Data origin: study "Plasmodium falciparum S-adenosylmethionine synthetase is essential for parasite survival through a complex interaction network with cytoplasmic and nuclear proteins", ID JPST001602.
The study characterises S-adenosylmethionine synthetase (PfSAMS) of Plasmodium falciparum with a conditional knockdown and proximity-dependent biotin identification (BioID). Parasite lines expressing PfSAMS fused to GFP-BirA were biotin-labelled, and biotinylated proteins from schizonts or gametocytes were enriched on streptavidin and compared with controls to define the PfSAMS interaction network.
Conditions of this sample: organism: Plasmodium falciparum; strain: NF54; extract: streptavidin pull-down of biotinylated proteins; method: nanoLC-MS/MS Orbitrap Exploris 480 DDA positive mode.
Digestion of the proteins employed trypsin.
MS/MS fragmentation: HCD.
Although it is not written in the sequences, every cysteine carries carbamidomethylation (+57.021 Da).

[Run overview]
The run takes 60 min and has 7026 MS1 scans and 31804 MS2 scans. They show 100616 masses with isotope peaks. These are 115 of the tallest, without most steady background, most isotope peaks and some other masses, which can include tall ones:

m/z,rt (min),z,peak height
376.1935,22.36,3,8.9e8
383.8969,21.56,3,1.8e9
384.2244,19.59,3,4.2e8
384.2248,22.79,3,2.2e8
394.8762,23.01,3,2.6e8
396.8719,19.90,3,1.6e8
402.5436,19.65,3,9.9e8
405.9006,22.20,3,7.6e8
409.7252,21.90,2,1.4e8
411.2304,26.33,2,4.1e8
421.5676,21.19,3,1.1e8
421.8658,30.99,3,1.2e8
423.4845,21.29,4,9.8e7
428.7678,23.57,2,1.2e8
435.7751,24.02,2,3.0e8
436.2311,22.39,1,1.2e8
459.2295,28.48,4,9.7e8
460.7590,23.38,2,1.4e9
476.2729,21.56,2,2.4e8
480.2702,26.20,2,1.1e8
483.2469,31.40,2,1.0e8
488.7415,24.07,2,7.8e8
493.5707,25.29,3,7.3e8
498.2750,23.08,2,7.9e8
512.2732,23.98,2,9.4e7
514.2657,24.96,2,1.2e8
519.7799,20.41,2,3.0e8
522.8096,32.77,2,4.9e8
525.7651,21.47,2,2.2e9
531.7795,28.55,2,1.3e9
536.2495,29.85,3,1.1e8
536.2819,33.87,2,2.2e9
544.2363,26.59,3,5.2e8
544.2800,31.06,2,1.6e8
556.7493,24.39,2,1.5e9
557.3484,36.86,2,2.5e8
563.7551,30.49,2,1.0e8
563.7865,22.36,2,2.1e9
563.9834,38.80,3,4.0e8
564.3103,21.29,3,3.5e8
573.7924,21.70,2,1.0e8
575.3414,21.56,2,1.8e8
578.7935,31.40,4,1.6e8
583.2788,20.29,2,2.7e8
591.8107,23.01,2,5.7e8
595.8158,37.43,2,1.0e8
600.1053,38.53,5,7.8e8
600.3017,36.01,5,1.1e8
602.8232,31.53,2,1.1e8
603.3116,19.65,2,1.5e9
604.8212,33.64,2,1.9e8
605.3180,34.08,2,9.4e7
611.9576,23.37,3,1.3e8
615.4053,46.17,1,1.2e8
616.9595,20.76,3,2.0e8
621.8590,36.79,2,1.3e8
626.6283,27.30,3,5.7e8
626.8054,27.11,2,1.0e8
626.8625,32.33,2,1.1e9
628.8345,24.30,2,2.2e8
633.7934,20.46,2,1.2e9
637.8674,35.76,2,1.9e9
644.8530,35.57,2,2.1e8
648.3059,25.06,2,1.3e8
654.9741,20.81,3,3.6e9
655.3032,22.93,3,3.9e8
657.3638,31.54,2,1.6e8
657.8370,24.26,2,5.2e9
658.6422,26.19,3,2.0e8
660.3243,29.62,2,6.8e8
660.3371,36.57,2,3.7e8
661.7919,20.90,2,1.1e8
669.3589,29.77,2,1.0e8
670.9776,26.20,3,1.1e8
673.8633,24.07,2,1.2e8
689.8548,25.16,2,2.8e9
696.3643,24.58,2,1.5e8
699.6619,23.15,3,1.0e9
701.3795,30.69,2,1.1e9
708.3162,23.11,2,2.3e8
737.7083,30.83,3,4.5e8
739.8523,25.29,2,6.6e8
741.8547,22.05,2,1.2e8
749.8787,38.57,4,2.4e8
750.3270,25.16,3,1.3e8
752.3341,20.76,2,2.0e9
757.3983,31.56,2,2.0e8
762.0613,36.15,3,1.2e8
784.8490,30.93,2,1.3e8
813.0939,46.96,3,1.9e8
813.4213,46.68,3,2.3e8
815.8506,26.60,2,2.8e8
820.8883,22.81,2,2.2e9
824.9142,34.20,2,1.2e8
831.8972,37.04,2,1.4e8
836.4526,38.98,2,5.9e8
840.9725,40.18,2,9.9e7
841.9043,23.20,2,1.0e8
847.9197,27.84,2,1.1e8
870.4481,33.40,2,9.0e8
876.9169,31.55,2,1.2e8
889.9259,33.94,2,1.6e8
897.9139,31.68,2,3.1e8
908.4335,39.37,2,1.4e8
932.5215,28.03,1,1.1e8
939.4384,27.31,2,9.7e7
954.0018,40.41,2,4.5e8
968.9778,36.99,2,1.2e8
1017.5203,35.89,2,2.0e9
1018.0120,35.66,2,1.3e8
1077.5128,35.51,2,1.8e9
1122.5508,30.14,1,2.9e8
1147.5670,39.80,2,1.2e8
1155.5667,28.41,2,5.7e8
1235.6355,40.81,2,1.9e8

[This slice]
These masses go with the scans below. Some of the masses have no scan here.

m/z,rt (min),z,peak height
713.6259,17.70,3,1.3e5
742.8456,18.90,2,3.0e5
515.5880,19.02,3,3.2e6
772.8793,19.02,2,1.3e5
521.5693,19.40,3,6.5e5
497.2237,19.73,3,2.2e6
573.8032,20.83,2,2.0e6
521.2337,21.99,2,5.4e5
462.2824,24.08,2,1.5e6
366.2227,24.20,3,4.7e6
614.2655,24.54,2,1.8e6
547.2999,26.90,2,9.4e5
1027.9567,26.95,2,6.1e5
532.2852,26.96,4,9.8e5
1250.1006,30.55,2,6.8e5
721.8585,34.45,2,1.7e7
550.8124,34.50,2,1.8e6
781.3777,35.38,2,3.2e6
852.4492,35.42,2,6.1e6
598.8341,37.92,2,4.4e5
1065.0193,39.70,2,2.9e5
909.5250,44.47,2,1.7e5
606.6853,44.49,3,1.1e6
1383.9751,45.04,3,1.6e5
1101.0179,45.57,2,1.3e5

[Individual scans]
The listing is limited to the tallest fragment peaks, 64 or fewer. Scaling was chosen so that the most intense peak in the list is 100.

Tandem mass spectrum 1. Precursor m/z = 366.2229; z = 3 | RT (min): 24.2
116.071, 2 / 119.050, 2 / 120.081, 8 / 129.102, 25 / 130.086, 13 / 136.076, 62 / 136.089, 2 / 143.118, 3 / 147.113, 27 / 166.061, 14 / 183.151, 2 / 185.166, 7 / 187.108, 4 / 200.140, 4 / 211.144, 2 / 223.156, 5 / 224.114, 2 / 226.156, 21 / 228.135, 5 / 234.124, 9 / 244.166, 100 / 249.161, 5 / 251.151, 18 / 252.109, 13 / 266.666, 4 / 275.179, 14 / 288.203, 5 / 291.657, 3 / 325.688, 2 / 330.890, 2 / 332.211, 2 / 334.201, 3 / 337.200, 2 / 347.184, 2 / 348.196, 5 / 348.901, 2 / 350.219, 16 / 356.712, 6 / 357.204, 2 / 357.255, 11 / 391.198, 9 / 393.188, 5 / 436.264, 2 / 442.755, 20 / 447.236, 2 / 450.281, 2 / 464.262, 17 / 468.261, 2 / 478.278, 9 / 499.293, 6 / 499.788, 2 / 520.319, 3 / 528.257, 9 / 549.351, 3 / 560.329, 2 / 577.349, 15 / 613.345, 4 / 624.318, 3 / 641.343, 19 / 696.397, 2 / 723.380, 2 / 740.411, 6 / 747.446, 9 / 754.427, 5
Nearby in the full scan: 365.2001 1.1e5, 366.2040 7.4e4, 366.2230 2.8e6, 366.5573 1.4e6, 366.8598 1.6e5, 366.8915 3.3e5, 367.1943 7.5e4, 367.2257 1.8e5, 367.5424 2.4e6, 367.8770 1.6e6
Ions assigned:
| m/z | ion |
|---|---|
| 147.113 | y1 |
| 244.166 | y2 |
| 357.255 | y3 |
| 520.319 | y4 |
| 747.446 | y6 |
| 442.755 | y7++ |
| 499.293 | y8++ |
| 350.219 | b3 |
| 464.262 | b4 |
| 577.349 | b5 |
| 740.411 | b6 |
| 129.102 | y1-H2O |
| 130.086 | y1-NH3 |
| 226.156 | y2-H2O |
| 332.211 | b3-H2O |
| 447.236 | b4-NH3 |
| 723.380 | b6-NH3 |
| 185.166 | a2 |
| 436.264 | a4 |
| 549.351 | a5 |
| 183.151 | int IP-CO |
| 200.140 | int NL-CO |
| 211.144 | int IP |
| 223.156 | int IH-CO |
| 224.114 | int HN-CO |
| 228.135 | int NL |
| 251.151 | int IH |
| 252.109 | int HN |
| 391.198 | int NLY |
| 478.278 | int IHNL |
| 528.257 | int HNLY |
| 136.076 | imm Y |
Top hit: VIHNLYIPK, probability 0.99

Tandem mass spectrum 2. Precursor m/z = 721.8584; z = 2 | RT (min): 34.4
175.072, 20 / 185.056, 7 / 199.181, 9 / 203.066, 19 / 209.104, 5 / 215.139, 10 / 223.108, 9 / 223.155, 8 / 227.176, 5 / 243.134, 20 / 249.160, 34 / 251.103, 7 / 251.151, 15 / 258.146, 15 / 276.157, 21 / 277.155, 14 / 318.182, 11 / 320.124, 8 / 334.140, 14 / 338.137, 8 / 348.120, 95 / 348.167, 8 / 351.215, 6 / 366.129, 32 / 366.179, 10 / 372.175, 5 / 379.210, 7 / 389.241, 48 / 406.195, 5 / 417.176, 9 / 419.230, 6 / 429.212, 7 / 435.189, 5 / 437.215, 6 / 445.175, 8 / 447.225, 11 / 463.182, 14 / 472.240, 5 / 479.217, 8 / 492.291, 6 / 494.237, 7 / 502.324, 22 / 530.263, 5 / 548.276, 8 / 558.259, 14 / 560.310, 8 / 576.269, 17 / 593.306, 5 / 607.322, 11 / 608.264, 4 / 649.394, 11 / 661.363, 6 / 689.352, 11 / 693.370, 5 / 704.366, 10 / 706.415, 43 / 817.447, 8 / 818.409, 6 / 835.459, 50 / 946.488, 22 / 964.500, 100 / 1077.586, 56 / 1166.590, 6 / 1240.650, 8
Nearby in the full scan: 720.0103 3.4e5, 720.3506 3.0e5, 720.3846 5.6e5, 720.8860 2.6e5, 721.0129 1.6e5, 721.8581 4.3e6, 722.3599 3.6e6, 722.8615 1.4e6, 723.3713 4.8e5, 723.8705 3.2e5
Ions assigned:
| m/z | ion |
|---|---|
| 276.157 | y2 |
| 389.241 | y3 |
| 502.324 | y4 |
| 649.394 | y5 |
| 706.415 | y6 |
| 835.459 | y7 |
| 964.500 | y8 |
| 1077.586 | y9 |
| 1240.650 | y10 |
| 203.066 | b2 |
| 366.129 | b3 |
| 479.217 | b4 |
| 608.264 | b5 |
| 258.146 | y2-H2O |
| 817.447 | y7-H2O |
| 946.488 | y8-H2O |
| 185.056 | b2-H2O |
| 348.120 | b3-H2O |
| 175.072 | a2 |
| 338.137 | a3 |
| 199.181 | int IL-CO |
| 215.139 | int LE-CO |
| 223.108 | int SY-CO |
| 227.176 | int IL |
| 243.134 | int LE |
| 249.160 | int YL-CO |
| 251.103 | int SY |
| 277.155 | int YL |
| 318.182 | int GFI |
| 334.140 | int EGF |
| 372.175 | int LEE |
| 406.195 | int YLE |
| 447.225 | int EGFI |
| 463.182 | int EEGF |
Top hit: DSYLEEGFILEK, probability 0.99

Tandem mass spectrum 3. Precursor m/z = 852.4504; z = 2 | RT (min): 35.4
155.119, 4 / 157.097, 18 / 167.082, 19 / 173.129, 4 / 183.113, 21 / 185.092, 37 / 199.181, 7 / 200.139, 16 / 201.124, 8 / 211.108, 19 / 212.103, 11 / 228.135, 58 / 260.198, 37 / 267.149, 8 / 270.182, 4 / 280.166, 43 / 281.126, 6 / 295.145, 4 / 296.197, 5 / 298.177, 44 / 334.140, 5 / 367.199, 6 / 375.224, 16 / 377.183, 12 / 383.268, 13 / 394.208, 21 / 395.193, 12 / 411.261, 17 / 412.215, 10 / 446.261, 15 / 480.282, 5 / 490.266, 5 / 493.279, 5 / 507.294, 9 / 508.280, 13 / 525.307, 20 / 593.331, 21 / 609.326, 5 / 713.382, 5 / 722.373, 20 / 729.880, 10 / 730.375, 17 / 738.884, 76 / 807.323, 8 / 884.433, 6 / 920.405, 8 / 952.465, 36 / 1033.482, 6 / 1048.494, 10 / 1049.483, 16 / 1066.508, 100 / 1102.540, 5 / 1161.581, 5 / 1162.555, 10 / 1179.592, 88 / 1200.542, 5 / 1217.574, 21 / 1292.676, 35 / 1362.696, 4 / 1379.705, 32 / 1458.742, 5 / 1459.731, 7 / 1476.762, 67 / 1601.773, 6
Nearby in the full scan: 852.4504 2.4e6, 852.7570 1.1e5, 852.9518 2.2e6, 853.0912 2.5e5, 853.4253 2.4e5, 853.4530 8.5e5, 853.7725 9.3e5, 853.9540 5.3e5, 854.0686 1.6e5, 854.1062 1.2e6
Ions assigned:
| m/z | ion |
|---|---|
| 260.198 | y2 |
| 375.224 | y3 |
| 446.261 | y4 |
| 593.331 | y5 |
| 722.373 | y6 |
| 952.465 | y8 |
| 1066.508 | y9 |
| 1179.592 | y10 |
| 1292.676 | y11 |
| 1379.705 | y12 |
| 1476.762 | y13 |
| 738.884 | y13++ |
| 228.135 | b2 |
| 525.307 | b5 |
| 1048.494 | y9-H2O |
| 1049.483 | y9-NH3 |
| 1161.581 | y10-H2O |
| 1162.555 | y10-NH3 |
| 1458.742 | y13-H2O |
| 1459.731 | y13-NH3 |
| 729.880 | y13-H2O++ |
| 730.375 | y13-NH3++ |
| 211.108 | b2-NH3 |
| 394.208 | b4-H2O |
| 395.193 | b4-NH3 |
| 507.294 | b5-H2O |
| 508.280 | b5-NH3 |
| 200.139 | a2 |
| 157.097 | int PS-CO |
| 167.082 | int PS-H2O |
| 173.129 | int SL-CO |
| 183.113 | int SL-H2O |
| 185.092 | int PS |
| 201.124 | int SL |
| 212.103 | int NP |
| 280.166 | int PSL-H2O |
| 298.177 | int PSL |
| 334.140 | int FAD |
| 411.261 | int PSLL |
Top hit: INPSLLNTEEFADLK, probability 0.99

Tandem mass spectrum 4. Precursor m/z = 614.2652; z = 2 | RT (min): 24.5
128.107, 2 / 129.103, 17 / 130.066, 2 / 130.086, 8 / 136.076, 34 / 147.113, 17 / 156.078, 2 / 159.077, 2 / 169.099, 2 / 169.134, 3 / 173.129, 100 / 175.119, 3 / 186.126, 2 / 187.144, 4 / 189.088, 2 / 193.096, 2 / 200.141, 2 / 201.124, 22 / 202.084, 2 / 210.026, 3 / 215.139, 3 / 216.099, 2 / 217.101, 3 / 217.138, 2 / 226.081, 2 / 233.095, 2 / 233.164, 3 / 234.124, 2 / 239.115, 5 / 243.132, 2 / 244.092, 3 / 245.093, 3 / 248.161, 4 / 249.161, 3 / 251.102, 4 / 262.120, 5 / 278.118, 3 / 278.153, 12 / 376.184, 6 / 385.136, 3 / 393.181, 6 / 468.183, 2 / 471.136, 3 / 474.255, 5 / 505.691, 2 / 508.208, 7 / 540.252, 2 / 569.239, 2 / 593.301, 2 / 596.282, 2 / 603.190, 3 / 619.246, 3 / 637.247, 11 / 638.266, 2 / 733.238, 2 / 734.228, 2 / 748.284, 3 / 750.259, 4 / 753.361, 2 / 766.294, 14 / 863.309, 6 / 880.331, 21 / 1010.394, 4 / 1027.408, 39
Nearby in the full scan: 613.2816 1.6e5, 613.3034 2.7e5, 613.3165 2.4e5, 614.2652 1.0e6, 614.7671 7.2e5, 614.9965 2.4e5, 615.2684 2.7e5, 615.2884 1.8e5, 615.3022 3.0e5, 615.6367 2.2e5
Ions assigned:
| m/z | ion |
|---|---|
| 147.113 | y1 |
| 278.153 | y2 |
| 393.181 | y3 |
| 508.208 | y4 |
| 637.247 | y5 |
| 766.294 | y6 |
| 880.331 | y7 |
| 1027.408 | y8 |
| 201.124 | b2 |
| 129.103 | y1-H2O |
| 130.086 | y1-NH3 |
| 619.246 | y5-H2O |
| 748.284 | y6-H2O |
| 863.309 | y7-NH3 |
| 505.691 | y8-NH3++ |
| 173.129 | a2 |
| 216.099 | int NE-CO |
| 226.081 | int NE-H2O |
| 234.124 | int FN-CO |
| 244.092 | int NE |
| 262.120 | int FN |
Top hit: SIFNEEDDMK, probability 0.99

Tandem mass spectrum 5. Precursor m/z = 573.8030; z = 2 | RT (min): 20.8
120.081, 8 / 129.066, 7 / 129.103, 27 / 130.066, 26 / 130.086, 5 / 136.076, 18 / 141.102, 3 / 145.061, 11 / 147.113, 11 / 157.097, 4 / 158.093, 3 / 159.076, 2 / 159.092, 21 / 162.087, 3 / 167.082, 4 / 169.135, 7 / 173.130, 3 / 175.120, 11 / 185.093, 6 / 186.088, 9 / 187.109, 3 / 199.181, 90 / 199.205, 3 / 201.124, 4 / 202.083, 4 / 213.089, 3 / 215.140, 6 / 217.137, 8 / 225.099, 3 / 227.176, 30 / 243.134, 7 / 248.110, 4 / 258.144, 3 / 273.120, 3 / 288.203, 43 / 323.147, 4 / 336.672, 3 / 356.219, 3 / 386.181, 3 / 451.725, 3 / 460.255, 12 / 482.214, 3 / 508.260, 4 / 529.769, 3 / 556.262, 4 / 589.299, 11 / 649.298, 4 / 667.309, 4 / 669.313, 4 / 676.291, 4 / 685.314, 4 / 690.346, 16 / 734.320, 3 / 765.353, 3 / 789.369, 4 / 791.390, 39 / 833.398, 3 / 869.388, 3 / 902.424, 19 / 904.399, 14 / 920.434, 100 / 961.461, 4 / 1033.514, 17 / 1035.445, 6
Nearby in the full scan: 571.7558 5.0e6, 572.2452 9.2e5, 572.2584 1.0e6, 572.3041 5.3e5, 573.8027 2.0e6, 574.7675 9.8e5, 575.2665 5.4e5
Ions assigned:
| m/z | ion |
|---|---|
| 175.120 | y1 |
| 288.203 | y2 |
| 460.255 | y4 |
| 589.299 | y5 |
| 690.346 | y6 |
| 791.390 | y7 |
| 920.434 | y8 |
| 1033.514 | y9 |
| 227.176 | b2 |
| 356.219 | b3 |
| 158.093 | y1-NH3 |
| 336.672 | y6-H2O++ |
| 902.424 | y8-H2O |
| 508.260 | y9-H2O++ |
| 199.181 | a2 |
| 215.140 | int IE-CO |
| 243.134 | int IE |
Top hit: IIETTEGDLR, probability 0.99

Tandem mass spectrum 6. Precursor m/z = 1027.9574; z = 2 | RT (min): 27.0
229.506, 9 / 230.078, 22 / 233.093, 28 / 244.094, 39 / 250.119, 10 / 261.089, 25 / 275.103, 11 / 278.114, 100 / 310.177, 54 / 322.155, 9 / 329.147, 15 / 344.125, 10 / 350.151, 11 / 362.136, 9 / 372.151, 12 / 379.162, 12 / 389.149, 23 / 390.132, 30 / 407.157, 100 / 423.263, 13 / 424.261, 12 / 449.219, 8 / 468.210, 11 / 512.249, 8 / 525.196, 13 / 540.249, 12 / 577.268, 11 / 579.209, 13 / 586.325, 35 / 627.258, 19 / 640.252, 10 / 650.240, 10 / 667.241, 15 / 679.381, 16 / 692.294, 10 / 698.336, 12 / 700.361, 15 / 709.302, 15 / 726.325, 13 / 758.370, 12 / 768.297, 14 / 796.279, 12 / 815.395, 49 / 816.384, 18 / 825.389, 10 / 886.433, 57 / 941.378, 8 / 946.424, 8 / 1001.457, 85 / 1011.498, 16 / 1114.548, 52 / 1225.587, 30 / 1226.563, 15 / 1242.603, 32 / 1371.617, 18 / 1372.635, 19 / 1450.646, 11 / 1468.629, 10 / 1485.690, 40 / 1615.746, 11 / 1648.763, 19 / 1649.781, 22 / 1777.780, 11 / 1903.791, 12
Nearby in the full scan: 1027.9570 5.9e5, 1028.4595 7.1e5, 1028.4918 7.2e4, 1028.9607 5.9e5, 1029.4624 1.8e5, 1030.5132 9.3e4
Ions assigned:
| m/z | ion |
|---|---|
| 310.177 | y2 |
| 423.263 | y3 |
| 586.325 | y4 |
| 758.370 | y6 |
| 815.395 | y7 |
| 886.433 | y8 |
| 1001.457 | y9 |
| 1114.548 | y10 |
| 1242.603 | y11 |
| 1485.690 | y13 |
| 1648.763 | y14 |
| 946.424 | y16++ |
| 278.114 | b2 |
| 407.157 | b3 |
| 1225.587 | y11-NH3 |
| 261.089 | b2-NH3 |
| 389.149 | b3-H2O |
| 390.132 | b3-NH3 |
| 667.241 | b5-NH3 |
| 796.279 | b6-NH3 |
| 250.119 | a2 |
| 379.162 | a3 |
| 230.078 | int GGD |
| 244.094 | int NE |
| 372.151 | int NEQ |
| 1649.781 | y14 M+1 |
Top hit: YNEYNEQLDAGGDYIYK, probability 0.99

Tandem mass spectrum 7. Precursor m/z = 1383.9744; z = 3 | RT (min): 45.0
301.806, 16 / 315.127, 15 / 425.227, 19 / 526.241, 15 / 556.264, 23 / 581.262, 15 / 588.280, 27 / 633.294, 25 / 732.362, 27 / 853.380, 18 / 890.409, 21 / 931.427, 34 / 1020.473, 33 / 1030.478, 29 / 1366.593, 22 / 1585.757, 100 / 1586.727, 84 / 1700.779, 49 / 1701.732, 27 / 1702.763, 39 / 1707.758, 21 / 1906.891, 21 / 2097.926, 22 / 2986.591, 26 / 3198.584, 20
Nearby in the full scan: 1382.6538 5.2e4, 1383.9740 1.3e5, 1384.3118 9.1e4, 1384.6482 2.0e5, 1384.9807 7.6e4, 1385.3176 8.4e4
Ions assigned:
| m/z | ion |
|---|---|
| 425.227 | y3 |
| 588.280 | y4 |
| 931.427 | y7 |
| 1030.478 | y8 |
| 1585.757 | y13 |
| 1700.779 | y14 |
| 1020.473 | y17++ |
| 853.380 | b16-H2O++ |
| 1906.891 | b18-NH3 |
| 556.264 | int PSELE |
Top hit: QIDLSSADAAQEHEEVTVEGPLEDPSELEVDIDYFMK isolated at M+1, probability 0.50; QIDLSSADAAQ[+0.9840]EHEEVTVEGPLEDPSELEVDIDYFMK, probability 0.05; something else, probability 0.45
The 1 Da shift has two readings: isotope or deamidation.

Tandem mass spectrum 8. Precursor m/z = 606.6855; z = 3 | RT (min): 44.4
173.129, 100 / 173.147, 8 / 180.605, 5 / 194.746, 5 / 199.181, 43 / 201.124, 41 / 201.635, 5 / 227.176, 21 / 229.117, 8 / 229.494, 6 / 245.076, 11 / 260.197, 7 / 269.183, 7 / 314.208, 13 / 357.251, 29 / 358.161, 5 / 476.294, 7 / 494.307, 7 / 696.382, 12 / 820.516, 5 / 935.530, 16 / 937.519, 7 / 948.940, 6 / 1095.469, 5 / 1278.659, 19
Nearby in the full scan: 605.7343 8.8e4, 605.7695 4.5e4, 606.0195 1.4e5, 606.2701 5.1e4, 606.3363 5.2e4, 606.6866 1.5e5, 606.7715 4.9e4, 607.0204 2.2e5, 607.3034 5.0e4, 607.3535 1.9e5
Ions assigned:
| m/z | ion |
|---|---|
| 260.197 | y2 |
| 357.251 | y3 |
| 494.307 | y4 |
| 820.516 | y7 |
| 935.530 | y8 |
| 1278.659 | y11 |
| 696.382 | y12++ |
| 201.124 | b2 |
| 314.208 | b3 |
| 173.129 | a2 |
| 199.181 | int IL-CO |
| 227.176 | int IL |
| 229.117 | int ID |
| 245.076 | int DE |
| 358.161 | int IDE |
Top hit: SILLIDEVDNVLHPLK, probability 0.99

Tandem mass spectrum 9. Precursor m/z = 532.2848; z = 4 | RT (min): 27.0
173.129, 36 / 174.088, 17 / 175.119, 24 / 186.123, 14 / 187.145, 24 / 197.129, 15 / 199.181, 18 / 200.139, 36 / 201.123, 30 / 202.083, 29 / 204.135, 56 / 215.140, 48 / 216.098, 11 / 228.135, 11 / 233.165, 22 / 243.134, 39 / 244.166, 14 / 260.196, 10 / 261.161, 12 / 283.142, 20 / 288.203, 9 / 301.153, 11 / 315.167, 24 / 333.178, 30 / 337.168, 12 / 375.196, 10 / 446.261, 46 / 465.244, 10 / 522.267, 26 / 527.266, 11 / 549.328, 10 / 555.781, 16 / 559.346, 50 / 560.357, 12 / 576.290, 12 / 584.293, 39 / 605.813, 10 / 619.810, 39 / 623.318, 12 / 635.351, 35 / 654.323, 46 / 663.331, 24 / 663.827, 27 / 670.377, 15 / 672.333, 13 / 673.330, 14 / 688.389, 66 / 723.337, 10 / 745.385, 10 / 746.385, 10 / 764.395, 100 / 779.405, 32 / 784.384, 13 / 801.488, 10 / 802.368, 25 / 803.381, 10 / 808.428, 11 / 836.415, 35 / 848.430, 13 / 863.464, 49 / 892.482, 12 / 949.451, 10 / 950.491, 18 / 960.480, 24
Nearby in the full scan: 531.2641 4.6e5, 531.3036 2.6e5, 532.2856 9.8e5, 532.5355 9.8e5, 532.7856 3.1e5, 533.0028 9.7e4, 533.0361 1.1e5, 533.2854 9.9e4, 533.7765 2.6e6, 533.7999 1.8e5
Ions assigned:
| m/z | ion |
|---|---|
| 204.135 | y2 |
| 333.178 | y3 |
| 446.261 | y4 |
| 559.346 | y5 |
| 688.389 | y6 |
| 808.428 | b7 |
| 527.266 | b10++ |
| 555.781 | b11++ |
| 584.293 | b12++ |
| 619.810 | b13++ |
| 663.331 | b14++ |
| 784.384 | b16++ |
| 186.123 | y2-H2O |
| 315.167 | y3-H2O |
| 670.377 | y6-H2O |
| 654.323 | b14-H2O++ |
| 216.098 | int TGG |
| 663.827 | b14++ M+1 |
Top hit: KNEISHVSTGGGASLELLEGK, probability 0.99

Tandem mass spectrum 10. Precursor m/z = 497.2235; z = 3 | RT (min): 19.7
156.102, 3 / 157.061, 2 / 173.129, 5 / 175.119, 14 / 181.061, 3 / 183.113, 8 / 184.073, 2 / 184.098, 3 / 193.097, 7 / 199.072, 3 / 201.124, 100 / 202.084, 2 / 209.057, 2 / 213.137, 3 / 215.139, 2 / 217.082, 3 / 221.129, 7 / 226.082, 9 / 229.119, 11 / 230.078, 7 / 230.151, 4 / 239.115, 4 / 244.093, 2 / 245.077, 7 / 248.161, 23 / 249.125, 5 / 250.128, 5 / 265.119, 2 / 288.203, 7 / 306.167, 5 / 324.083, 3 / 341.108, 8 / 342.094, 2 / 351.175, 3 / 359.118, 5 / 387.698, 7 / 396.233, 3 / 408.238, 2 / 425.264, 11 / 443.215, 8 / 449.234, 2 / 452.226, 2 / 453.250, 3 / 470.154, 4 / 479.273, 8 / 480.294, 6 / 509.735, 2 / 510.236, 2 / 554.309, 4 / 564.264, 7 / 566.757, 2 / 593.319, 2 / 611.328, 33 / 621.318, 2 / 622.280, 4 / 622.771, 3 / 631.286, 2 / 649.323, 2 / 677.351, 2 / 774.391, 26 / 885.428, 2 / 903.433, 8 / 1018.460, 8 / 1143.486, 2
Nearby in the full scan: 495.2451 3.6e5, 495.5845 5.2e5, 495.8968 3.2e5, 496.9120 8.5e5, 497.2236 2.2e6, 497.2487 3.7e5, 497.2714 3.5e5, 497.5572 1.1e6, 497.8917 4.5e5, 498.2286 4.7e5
Ions assigned:
| m/z | ion |
|---|---|
| 175.119 | y1 |
| 288.203 | y2 |
| 425.264 | y3 |
| 213.137 | y3++ |
| 554.309 | y4 |
| 611.328 | y5 |
| 306.167 | y5++ |
| 774.391 | y6 |
| 387.698 | y6++ |
| 903.433 | y7 |
| 452.226 | y7++ |
| 1018.460 | y8 |
| 509.735 | y8++ |
| 566.757 | y9++ |
| 229.119 | b2 |
| 408.238 | y3-NH3 |
| 593.319 | y5-H2O |
| 885.428 | y7-H2O |
| 443.215 | y7-H2O++ |
| 622.280 | y10-H2O++ |
| 622.771 | y10-NH3++ |
| 201.124 | a2 |
| 202.084 | int ND-CO |
| 217.082 | int DE-CO |
| 226.082 | int EN-H2O |
| 230.078 | int ND |
| 244.093 | int EN |
| 245.077 | int DE |
| 341.108 | int END-H2O |
| 359.118 | int END |
| 510.236 | y8++ M+1 |
Top hit: DLENDEYGEHIR, probability 0.99

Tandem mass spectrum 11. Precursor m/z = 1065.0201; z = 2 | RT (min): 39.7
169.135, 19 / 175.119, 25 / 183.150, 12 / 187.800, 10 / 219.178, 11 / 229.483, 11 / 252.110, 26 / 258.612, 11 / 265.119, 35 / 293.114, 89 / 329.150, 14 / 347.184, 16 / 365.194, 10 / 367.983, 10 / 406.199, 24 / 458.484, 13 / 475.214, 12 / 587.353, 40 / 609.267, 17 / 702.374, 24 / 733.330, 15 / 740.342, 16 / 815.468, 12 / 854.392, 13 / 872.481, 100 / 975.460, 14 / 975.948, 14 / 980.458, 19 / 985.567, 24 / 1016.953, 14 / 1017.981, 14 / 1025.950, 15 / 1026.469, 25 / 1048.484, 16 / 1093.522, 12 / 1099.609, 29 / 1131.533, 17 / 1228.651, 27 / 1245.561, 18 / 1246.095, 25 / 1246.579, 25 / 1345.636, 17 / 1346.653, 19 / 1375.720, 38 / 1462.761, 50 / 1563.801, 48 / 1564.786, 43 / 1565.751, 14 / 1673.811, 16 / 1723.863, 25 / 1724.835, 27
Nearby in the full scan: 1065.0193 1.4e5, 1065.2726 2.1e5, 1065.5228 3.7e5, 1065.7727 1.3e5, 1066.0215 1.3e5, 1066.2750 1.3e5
Ions assigned:
| m/z | ion |
|---|---|
| 175.119 | y1 |
| 587.353 | y5 |
| 702.374 | y6 |
| 815.468 | y7 |
| 872.481 | y8 |
| 985.567 | y9 |
| 1099.609 | y10 |
| 1228.651 | y11 |
| 1375.720 | y12 |
| 1462.761 | y13 |
| 1563.801 | y14 |
| 1723.863 | y15 |
| 293.114 | b2 |
| 406.199 | b3 |
| 265.119 | a2 |
Top hit: YEICTSFENIGIDEGLLR, probability 0.99

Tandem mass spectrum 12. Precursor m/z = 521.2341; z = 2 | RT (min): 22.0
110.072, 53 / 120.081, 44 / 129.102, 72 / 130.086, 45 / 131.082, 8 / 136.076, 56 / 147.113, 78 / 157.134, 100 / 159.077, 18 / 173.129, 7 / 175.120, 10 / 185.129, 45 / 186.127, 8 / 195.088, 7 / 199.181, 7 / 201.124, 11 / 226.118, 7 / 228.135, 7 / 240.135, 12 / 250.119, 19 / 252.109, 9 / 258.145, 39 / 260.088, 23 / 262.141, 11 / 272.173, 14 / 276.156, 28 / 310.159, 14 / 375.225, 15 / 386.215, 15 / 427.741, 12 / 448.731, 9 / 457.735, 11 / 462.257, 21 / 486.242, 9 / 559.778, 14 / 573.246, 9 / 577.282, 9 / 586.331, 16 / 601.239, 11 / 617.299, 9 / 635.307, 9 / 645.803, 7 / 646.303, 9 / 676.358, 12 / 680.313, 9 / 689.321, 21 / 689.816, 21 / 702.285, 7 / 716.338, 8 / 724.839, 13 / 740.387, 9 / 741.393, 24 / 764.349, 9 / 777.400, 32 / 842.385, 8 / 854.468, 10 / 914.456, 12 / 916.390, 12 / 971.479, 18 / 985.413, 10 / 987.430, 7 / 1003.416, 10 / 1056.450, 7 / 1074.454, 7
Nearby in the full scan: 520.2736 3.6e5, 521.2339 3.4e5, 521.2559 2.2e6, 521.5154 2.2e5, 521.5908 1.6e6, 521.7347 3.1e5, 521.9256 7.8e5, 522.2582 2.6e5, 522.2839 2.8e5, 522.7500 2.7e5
Ions assigned:
| m/z | ion |
|---|---|
| 147.113 | y1 |
| 262.141 | y2 |
| 375.225 | y3 |
| 635.307 | y5 |
| 764.349 | y6 |
| 129.102 | y1-H2O |
| 130.086 | y1-NH3 |
| 617.299 | y5-H2O |
| 250.119 | a2 |
| 136.076 | imm Y |
Top hit: NYEEMLDK, probability 0.98

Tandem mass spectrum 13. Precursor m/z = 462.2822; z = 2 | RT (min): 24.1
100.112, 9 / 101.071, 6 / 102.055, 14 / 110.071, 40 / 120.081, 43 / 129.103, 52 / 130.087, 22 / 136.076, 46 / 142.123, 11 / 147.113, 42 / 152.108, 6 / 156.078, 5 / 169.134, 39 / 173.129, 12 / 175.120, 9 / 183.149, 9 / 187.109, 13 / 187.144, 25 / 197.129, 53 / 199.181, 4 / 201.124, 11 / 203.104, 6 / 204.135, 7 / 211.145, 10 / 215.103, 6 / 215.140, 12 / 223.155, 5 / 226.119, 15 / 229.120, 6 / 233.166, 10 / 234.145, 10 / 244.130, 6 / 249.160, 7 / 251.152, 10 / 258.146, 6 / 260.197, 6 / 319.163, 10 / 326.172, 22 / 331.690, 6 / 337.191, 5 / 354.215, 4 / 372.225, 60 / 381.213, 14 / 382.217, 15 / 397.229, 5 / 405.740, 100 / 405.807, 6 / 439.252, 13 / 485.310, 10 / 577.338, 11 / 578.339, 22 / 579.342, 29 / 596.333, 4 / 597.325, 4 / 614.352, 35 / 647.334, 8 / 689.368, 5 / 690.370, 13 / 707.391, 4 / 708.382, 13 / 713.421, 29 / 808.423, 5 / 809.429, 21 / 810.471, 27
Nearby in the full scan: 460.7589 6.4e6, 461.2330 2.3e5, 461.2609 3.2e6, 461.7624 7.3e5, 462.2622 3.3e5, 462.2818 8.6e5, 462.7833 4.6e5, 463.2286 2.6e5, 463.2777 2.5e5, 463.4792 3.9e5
Ions assigned:
| m/z | ion |
|---|---|
| 147.113 | y1 |
| 372.225 | y3 |
| 485.310 | y4 |
| 614.352 | y5 |
| 713.421 | y6 |
| 810.471 | y7 |
| 405.740 | y7++ |
| 211.145 | b2 |
| 439.252 | b4 |
| 129.103 | y1-H2O |
| 130.087 | y1-NH3 |
| 258.146 | y2-NH3 |
| 354.215 | y3-H2O |
| 597.325 | y5-NH3 |
| 397.229 | y7-NH3++ |
| 183.149 | a2 |
| 326.172 | int PVE |
| 101.071 | imm Q |
| 102.055 | imm E |
Top hit: IPVEIPQK, probability 0.99

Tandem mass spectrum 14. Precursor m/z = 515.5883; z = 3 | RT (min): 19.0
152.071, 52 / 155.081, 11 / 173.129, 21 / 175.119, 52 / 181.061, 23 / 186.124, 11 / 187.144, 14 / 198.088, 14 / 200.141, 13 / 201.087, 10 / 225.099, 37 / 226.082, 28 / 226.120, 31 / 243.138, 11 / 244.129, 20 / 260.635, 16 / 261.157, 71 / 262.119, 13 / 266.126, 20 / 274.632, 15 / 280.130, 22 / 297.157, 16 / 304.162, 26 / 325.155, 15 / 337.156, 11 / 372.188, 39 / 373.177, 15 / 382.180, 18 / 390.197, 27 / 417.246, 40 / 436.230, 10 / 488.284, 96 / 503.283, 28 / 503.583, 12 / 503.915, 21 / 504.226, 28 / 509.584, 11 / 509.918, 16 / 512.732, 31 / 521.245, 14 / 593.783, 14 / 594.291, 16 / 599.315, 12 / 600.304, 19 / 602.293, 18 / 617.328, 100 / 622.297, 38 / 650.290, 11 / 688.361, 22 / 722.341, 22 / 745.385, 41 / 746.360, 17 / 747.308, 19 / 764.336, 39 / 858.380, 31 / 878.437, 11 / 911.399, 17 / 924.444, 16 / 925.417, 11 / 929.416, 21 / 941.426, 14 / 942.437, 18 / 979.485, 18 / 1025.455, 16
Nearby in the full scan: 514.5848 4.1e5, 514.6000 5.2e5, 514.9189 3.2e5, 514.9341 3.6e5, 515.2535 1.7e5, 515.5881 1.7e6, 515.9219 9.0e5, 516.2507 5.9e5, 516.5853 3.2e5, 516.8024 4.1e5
Ions assigned:
| m/z | ion |
|---|---|
| 261.157 | y2 |
| 390.197 | y3 |
| 503.283 | y4 |
| 617.328 | y5 |
| 878.437 | y7 |
| 979.485 | y8 |
| 602.293 | y10++ |
| 244.129 | y2-NH3 |
| 372.188 | y3-H2O |
| 243.138 | y4-H2O++ |
| 599.315 | y5-H2O |
| 600.304 | y5-NH3 |
| 593.783 | y10-NH3++ |
| 225.099 | b2-H2O |
| 226.082 | b2-NH3 |
| 325.155 | b3-NH3 |
| 274.632 | b5-H2O++ |
| 650.290 | b6-NH3 |
| 764.336 | b7-NH3 |
| 382.180 | b7-H2O++ |
| 911.399 | b8-NH3 |
| 512.732 | b9-H2O++ |
| 509.584 | precursor-H2O+++ |
| 262.119 | int NF |
| 509.918 | precursor-H2O+++ M+1 |
Top hit: QNVSHTNFNIENK, probability 0.99

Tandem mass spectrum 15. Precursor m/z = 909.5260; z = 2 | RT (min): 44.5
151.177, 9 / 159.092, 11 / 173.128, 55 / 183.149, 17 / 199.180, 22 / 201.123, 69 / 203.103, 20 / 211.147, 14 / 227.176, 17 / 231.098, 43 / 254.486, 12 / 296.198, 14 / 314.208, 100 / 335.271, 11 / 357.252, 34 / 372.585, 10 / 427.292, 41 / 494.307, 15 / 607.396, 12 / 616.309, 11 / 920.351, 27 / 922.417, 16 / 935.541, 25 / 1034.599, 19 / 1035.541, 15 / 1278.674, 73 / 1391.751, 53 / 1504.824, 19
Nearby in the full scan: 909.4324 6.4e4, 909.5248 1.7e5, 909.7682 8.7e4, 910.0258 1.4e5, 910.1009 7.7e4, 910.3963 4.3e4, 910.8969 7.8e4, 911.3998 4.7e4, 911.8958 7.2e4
The same neutral mass as scan 8, in a different charge state and at about the same time. The peaks in common include scan 8's b2, b3, y3, y4, y8 and y11.
Ions assigned:
| m/z | ion |
|---|---|
| 357.252 | y3 |
| 494.307 | y4 |
| 607.396 | y5 |
| 935.541 | y8 |
| 1034.599 | y9 |
| 1278.674 | y11 |
| 1391.751 | y12 |
| 1504.824 | y13 |
| 201.123 | b2 |
| 314.208 | b3 |
| 427.292 | b4 |
| 296.198 | b3-H2O |
| 173.128 | a2 |
| 183.149 | int PL-CO |
| 199.180 | int IL-CO |
| 211.147 | int PL |
| 227.176 | int IL |
Top hit: SILLIDEVDNVLHPLK, probability 0.99

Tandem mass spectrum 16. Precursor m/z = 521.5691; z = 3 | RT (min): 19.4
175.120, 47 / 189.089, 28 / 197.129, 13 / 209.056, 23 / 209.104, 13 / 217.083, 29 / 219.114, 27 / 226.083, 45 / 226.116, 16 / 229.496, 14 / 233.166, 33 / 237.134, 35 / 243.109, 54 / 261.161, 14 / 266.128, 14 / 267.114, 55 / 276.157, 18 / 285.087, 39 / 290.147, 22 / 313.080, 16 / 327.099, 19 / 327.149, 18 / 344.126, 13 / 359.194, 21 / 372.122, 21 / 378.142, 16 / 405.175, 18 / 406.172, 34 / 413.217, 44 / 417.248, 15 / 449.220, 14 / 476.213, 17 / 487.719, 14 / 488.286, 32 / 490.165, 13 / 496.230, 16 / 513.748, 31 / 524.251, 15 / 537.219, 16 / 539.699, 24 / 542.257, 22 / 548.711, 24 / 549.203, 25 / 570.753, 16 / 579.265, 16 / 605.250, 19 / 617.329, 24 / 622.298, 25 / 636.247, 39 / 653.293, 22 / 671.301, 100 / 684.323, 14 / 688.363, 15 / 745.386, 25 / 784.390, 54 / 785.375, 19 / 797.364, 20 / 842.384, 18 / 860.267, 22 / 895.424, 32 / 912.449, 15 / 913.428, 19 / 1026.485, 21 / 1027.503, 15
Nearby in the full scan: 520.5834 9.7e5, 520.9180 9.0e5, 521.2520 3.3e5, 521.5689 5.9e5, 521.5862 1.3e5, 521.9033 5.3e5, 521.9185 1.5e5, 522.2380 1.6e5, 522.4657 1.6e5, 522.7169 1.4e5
Ions assigned:
| m/z | ion |
|---|---|
| 276.157 | y2 |
| 413.217 | y3 |
| 542.257 | y4 |
| 671.301 | y5 |
| 784.390 | y6 |
| 912.449 | y7 |
| 1026.485 | y8 |
| 513.748 | y8++ |
| 579.265 | y9++ |
| 243.109 | b2 |
| 406.172 | b3 |
| 537.219 | b4 |
| 524.251 | y4-H2O |
| 653.293 | y5-H2O |
| 327.149 | y5-H2O++ |
| 895.424 | y7-NH3 |
| 570.753 | y9-NH3++ |
| 226.083 | b2-NH3 |
Top hit: NQYMNQIEEHEK, probability 0.99

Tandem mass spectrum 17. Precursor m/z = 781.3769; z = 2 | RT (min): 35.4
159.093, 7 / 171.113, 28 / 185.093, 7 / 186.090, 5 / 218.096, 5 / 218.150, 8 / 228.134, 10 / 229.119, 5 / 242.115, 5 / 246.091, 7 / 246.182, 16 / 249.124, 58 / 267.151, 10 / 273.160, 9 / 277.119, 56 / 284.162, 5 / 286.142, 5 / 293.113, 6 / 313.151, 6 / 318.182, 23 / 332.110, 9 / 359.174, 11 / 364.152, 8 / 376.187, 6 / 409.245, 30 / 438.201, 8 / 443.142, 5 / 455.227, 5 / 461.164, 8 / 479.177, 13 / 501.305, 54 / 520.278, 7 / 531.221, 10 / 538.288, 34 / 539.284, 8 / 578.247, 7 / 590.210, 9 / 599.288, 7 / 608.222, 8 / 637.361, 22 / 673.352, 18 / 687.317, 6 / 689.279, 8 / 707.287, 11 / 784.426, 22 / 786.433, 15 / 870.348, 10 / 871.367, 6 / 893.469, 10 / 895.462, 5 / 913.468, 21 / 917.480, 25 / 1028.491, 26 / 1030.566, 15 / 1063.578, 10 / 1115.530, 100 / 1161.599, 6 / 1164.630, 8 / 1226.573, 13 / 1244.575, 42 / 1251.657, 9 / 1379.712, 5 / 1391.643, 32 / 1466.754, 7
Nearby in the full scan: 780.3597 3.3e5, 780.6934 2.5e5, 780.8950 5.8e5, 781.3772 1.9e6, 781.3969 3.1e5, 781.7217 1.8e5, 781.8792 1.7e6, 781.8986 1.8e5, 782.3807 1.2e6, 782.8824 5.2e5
Ions assigned:
| m/z | ion |
|---|---|
| 246.182 | y2 |
| 409.245 | y3 |
| 538.288 | y4 |
| 637.361 | y5 |
| 784.426 | y6 |
| 913.468 | y7 |
| 1028.491 | y8 |
| 1115.530 | y9 |
| 1244.575 | y10 |
| 1391.643 | y11 |
| 171.113 | b2 |
| 318.182 | b3 |
| 520.278 | y4-H2O |
| 895.462 | y7-H2O |
| 687.317 | y11-H2O++ |
| 229.119 | int VE |
| 249.124 | int FE-CO |
| 277.119 | int FE |
| 293.113 | int EY |
| 332.110 | int ESD |
| 364.152 | int FES |
| 376.187 | int EFV |
| 479.177 | int FESD |
Top hit: GIFESDEFVEYVK, probability 0.99
Likely interfering peptide: GDINMLMLGDPSVAK [z=2] - y2 218.150, b3 286.142, y5 501.305, b5 531.221, y7 673.352, y8 786.433, y9 917.480, y10 1030.566, y11 1161.599

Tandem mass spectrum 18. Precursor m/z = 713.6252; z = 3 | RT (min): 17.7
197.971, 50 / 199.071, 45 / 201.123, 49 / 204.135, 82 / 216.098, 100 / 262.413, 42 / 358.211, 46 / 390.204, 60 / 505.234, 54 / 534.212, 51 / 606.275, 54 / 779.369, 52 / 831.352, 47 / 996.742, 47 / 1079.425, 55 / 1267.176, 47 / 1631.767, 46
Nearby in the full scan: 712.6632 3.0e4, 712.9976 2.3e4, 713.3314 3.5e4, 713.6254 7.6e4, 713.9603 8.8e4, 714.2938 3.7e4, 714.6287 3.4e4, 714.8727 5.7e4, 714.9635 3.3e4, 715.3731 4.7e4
Ions assigned:
| m/z | ion |
|---|---|
| 204.135 | y2 |
| 390.204 | y4 |
| 505.234 | y5 |
| 606.275 | y6 |
| 1079.425 | y10 |
| 216.098 | b2 |
| 831.352 | y8-H2O |
| 199.071 | b2-NH3 |
Top hit: TNFMHAQTEDDDQTDGEGK, probability 0.90

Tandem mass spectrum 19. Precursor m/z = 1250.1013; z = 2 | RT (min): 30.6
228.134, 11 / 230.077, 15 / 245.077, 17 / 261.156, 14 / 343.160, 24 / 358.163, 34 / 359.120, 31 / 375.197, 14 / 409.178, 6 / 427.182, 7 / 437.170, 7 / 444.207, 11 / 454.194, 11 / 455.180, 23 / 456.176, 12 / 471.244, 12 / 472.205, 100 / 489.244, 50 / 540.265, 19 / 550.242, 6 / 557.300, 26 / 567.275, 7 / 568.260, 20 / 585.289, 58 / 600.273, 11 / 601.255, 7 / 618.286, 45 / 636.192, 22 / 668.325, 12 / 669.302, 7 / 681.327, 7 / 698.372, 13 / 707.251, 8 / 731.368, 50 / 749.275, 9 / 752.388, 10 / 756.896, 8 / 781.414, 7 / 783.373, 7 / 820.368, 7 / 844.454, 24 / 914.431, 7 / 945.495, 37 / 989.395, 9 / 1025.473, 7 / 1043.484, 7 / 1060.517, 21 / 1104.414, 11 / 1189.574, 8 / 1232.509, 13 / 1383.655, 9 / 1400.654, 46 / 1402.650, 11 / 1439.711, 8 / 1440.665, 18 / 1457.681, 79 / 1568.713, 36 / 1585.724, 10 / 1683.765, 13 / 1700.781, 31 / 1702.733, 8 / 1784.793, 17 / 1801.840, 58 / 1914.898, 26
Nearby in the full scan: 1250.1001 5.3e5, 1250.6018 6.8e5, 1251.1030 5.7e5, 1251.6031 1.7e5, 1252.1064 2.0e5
Ions assigned:
| m/z | ion |
|---|---|
| 261.156 | y2 |
| 375.197 | y3 |
| 489.244 | y4 |
| 618.286 | y5 |
| 731.368 | y6 |
| 844.454 | y7 |
| 945.495 | y8 |
| 1060.517 | y9 |
| 1189.574 | y10 |
| 1400.654 | y12 |
| 1457.681 | y13 |
| 1585.724 | y14 |
| 1700.781 | y15 |
| 1801.840 | y16 |
| 1914.898 | y17 |
| 228.134 | b2 |
| 343.160 | b3 |
| 472.205 | b4 |
| 585.289 | b5 |
| 698.372 | b6 |
| 914.431 | b8 |
| 600.273 | y5-H2O |
| 601.255 | y5-NH3 |
| 1043.484 | y9-NH3 |
| 1383.655 | y12-NH3 |
| 1440.665 | y13-NH3 |
| 1568.713 | y14-NH3 |
| 1683.765 | y15-NH3 |
| 1784.793 | y16-NH3 |
| 454.194 | b4-H2O |
| 455.180 | b4-NH3 |
| 567.275 | b5-H2O |
| 568.260 | b5-NH3 |
| 781.414 | b7-H2O |
| 1025.473 | b9-NH3 |
| 444.207 | a4 |
| 230.077 | int ND |
| 245.077 | int DE |
| 358.163 | int DEL |
| 359.120 | int NDE |
| 456.176 | int PNED |
| 471.244 | int DELL |
Top hit: INDELLTDQGPNEDTLLENNNK, probability 0.99

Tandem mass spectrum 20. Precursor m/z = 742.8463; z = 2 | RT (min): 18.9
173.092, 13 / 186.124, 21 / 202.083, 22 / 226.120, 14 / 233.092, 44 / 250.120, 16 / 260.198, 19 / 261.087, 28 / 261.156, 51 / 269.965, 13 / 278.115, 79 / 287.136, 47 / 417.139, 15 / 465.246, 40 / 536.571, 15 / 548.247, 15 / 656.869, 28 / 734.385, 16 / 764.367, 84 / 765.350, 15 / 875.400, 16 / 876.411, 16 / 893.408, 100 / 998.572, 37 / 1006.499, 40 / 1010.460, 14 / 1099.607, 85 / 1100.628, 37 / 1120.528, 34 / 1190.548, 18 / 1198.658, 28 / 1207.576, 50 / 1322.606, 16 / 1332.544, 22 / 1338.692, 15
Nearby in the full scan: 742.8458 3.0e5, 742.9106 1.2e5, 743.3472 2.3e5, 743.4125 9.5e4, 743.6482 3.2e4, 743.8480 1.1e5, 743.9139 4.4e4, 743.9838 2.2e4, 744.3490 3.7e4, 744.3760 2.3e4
Ions assigned:
| m/z | ion |
|---|---|
| 261.156 | y2 |
| 465.246 | y4 |
| 764.367 | y7 |
| 893.408 | y8 |
| 1006.499 | y9 |
| 1120.528 | y10 |
| 1207.576 | y11 |
| 278.115 | b2 |
| 875.400 | y8-H2O |
| 1190.548 | y11-NH3 |
| 261.087 | b2-NH3 |
| 250.120 | a2 |
| 202.083 | int NS |
Top hit: YNSNLEGNQGFNK, probability 0.99

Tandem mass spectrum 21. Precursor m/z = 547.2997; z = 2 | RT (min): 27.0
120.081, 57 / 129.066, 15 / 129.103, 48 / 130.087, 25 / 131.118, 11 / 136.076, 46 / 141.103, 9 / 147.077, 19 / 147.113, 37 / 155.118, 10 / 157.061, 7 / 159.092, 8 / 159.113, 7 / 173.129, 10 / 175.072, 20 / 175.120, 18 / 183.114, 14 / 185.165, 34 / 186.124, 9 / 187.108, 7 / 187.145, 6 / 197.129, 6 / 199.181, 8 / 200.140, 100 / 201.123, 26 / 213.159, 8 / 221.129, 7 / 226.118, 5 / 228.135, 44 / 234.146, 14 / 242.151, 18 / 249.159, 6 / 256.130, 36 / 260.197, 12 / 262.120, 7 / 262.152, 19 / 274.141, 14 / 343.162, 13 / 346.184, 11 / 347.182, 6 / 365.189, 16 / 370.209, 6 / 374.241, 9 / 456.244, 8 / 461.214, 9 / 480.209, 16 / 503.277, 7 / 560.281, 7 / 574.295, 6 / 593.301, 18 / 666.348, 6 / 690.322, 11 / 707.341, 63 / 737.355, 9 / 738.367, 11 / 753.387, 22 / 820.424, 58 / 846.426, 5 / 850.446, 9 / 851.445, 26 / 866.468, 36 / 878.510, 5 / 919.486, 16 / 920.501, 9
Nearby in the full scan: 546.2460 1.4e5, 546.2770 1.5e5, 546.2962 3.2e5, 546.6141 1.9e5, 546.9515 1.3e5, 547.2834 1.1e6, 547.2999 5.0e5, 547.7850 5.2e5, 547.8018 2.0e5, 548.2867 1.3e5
Ions assigned:
| m/z | ion |
|---|---|
| 147.113 | y1 |
| 260.197 | y2 |
| 374.241 | y3 |
| 503.277 | y4 |
| 666.348 | y5 |
| 753.387 | y6 |
| 866.468 | y7 |
| 228.135 | b2 |
| 129.103 | y1-H2O |
| 130.087 | y1-NH3 |
| 574.295 | b5-NH3 |
| 200.140 | a2 |
| 136.076 | imm Y |
Top hit: NILSYENIK, probability 0.99

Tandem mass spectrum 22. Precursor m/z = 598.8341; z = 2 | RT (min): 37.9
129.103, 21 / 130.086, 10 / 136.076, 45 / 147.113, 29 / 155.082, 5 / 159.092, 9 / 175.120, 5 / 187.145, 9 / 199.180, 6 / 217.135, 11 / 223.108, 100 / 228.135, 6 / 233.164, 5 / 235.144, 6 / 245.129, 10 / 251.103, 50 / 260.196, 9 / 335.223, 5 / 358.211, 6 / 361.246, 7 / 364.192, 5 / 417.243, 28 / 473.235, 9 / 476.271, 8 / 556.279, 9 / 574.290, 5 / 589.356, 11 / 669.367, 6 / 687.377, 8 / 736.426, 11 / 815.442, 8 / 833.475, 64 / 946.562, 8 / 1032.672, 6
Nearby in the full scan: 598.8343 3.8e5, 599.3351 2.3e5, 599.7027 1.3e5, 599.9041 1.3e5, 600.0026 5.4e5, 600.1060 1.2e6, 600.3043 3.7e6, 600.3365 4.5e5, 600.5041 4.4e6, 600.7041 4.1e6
Ions assigned:
| m/z | ion |
|---|---|
| 147.113 | y1 |
| 260.196 | y2 |
| 361.246 | y3 |
| 476.271 | y4 |
| 589.356 | y5 |
| 736.426 | y6 |
| 833.475 | y7 |
| 417.243 | y7++ |
| 946.562 | y8 |
| 251.103 | b2 |
| 129.103 | y1-H2O |
| 130.086 | y1-NH3 |
| 223.108 | a2 |
| 217.135 | int PF-CO |
| 245.129 | int PF |
| 358.211 | int LPF |
| 574.290 | int PFIDT |
| 687.377 | int PFIDTI |
| 136.076 | imm Y |
Top hit: SYLPFIDTIK, probability 0.99

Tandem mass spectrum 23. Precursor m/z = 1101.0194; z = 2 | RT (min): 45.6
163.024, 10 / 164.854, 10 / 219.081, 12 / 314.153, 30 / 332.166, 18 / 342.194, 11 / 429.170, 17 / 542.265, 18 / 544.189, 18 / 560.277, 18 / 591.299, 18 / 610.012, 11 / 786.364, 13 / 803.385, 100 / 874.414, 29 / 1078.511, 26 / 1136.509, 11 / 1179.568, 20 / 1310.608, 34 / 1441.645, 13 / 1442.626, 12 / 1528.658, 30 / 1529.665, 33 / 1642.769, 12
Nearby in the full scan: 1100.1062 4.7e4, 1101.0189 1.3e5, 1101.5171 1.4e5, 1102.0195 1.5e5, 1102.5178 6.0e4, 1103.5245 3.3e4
Ions assigned:
| m/z | ion |
|---|---|
| 591.299 | y5 |
| 803.385 | y7 |
| 874.414 | y8 |
| 1078.511 | y10 |
| 1179.568 | y11 |
| 1310.608 | y12 |
| 1441.645 | y13 |
| 1528.658 | y14 |
| 219.081 | b2 |
| 332.166 | b3 |
| 560.277 | b5 |
| 786.364 | y7-NH3 |
| 314.153 | b3-H2O |
| 542.265 | b5-H2O |
| 544.189 | int PDTDD |
| 1529.665 | y14 M+1 |
Top hit: MSILDISMMTGFAPDTDDLK, probability 0.99

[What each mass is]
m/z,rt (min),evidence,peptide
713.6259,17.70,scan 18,TNFMHAQTEDDDQTDGEGK
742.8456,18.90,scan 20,YNSNLEGNQGFNK
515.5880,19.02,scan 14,QNVSHTNFNIENK
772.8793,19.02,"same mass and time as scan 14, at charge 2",QNVSHTNFNIENK
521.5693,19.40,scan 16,NQYMNQIEEHEK
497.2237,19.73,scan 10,DLENDEYGEHIR
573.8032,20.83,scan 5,IIETTEGDLR
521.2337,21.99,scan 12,NYEEMLDK
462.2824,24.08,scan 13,IPVEIPQK
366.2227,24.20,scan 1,VIHNLYIPK
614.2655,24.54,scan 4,SIFNEEDDMK
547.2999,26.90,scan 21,NILSYENIK
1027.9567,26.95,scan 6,YNEYNEQLDAGGDYIYK
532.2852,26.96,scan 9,KNEISHVSTGGGASLELLEGK
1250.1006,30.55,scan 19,INDELLTDQGPNEDTLLENNNK
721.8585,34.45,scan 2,DSYLEEGFILEK
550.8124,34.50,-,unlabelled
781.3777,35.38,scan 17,GIFESDEFVEYVK
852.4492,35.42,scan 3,INPSLLNTEEFADLK
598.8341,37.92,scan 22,SYLPFIDTIK
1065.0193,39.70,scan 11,YEICTSFENIGIDEGLLR
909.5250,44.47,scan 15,SILLIDEVDNVLHPLK
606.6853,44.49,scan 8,SILLIDEVDNVLHPLK
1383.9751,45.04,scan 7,QIDLSSADAAQEHEEVTVEGPLEDPSELEVDIDYFMK isolated at M+1 (only a guess)
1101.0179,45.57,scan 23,MSILDISMMTGFAPDTDDLK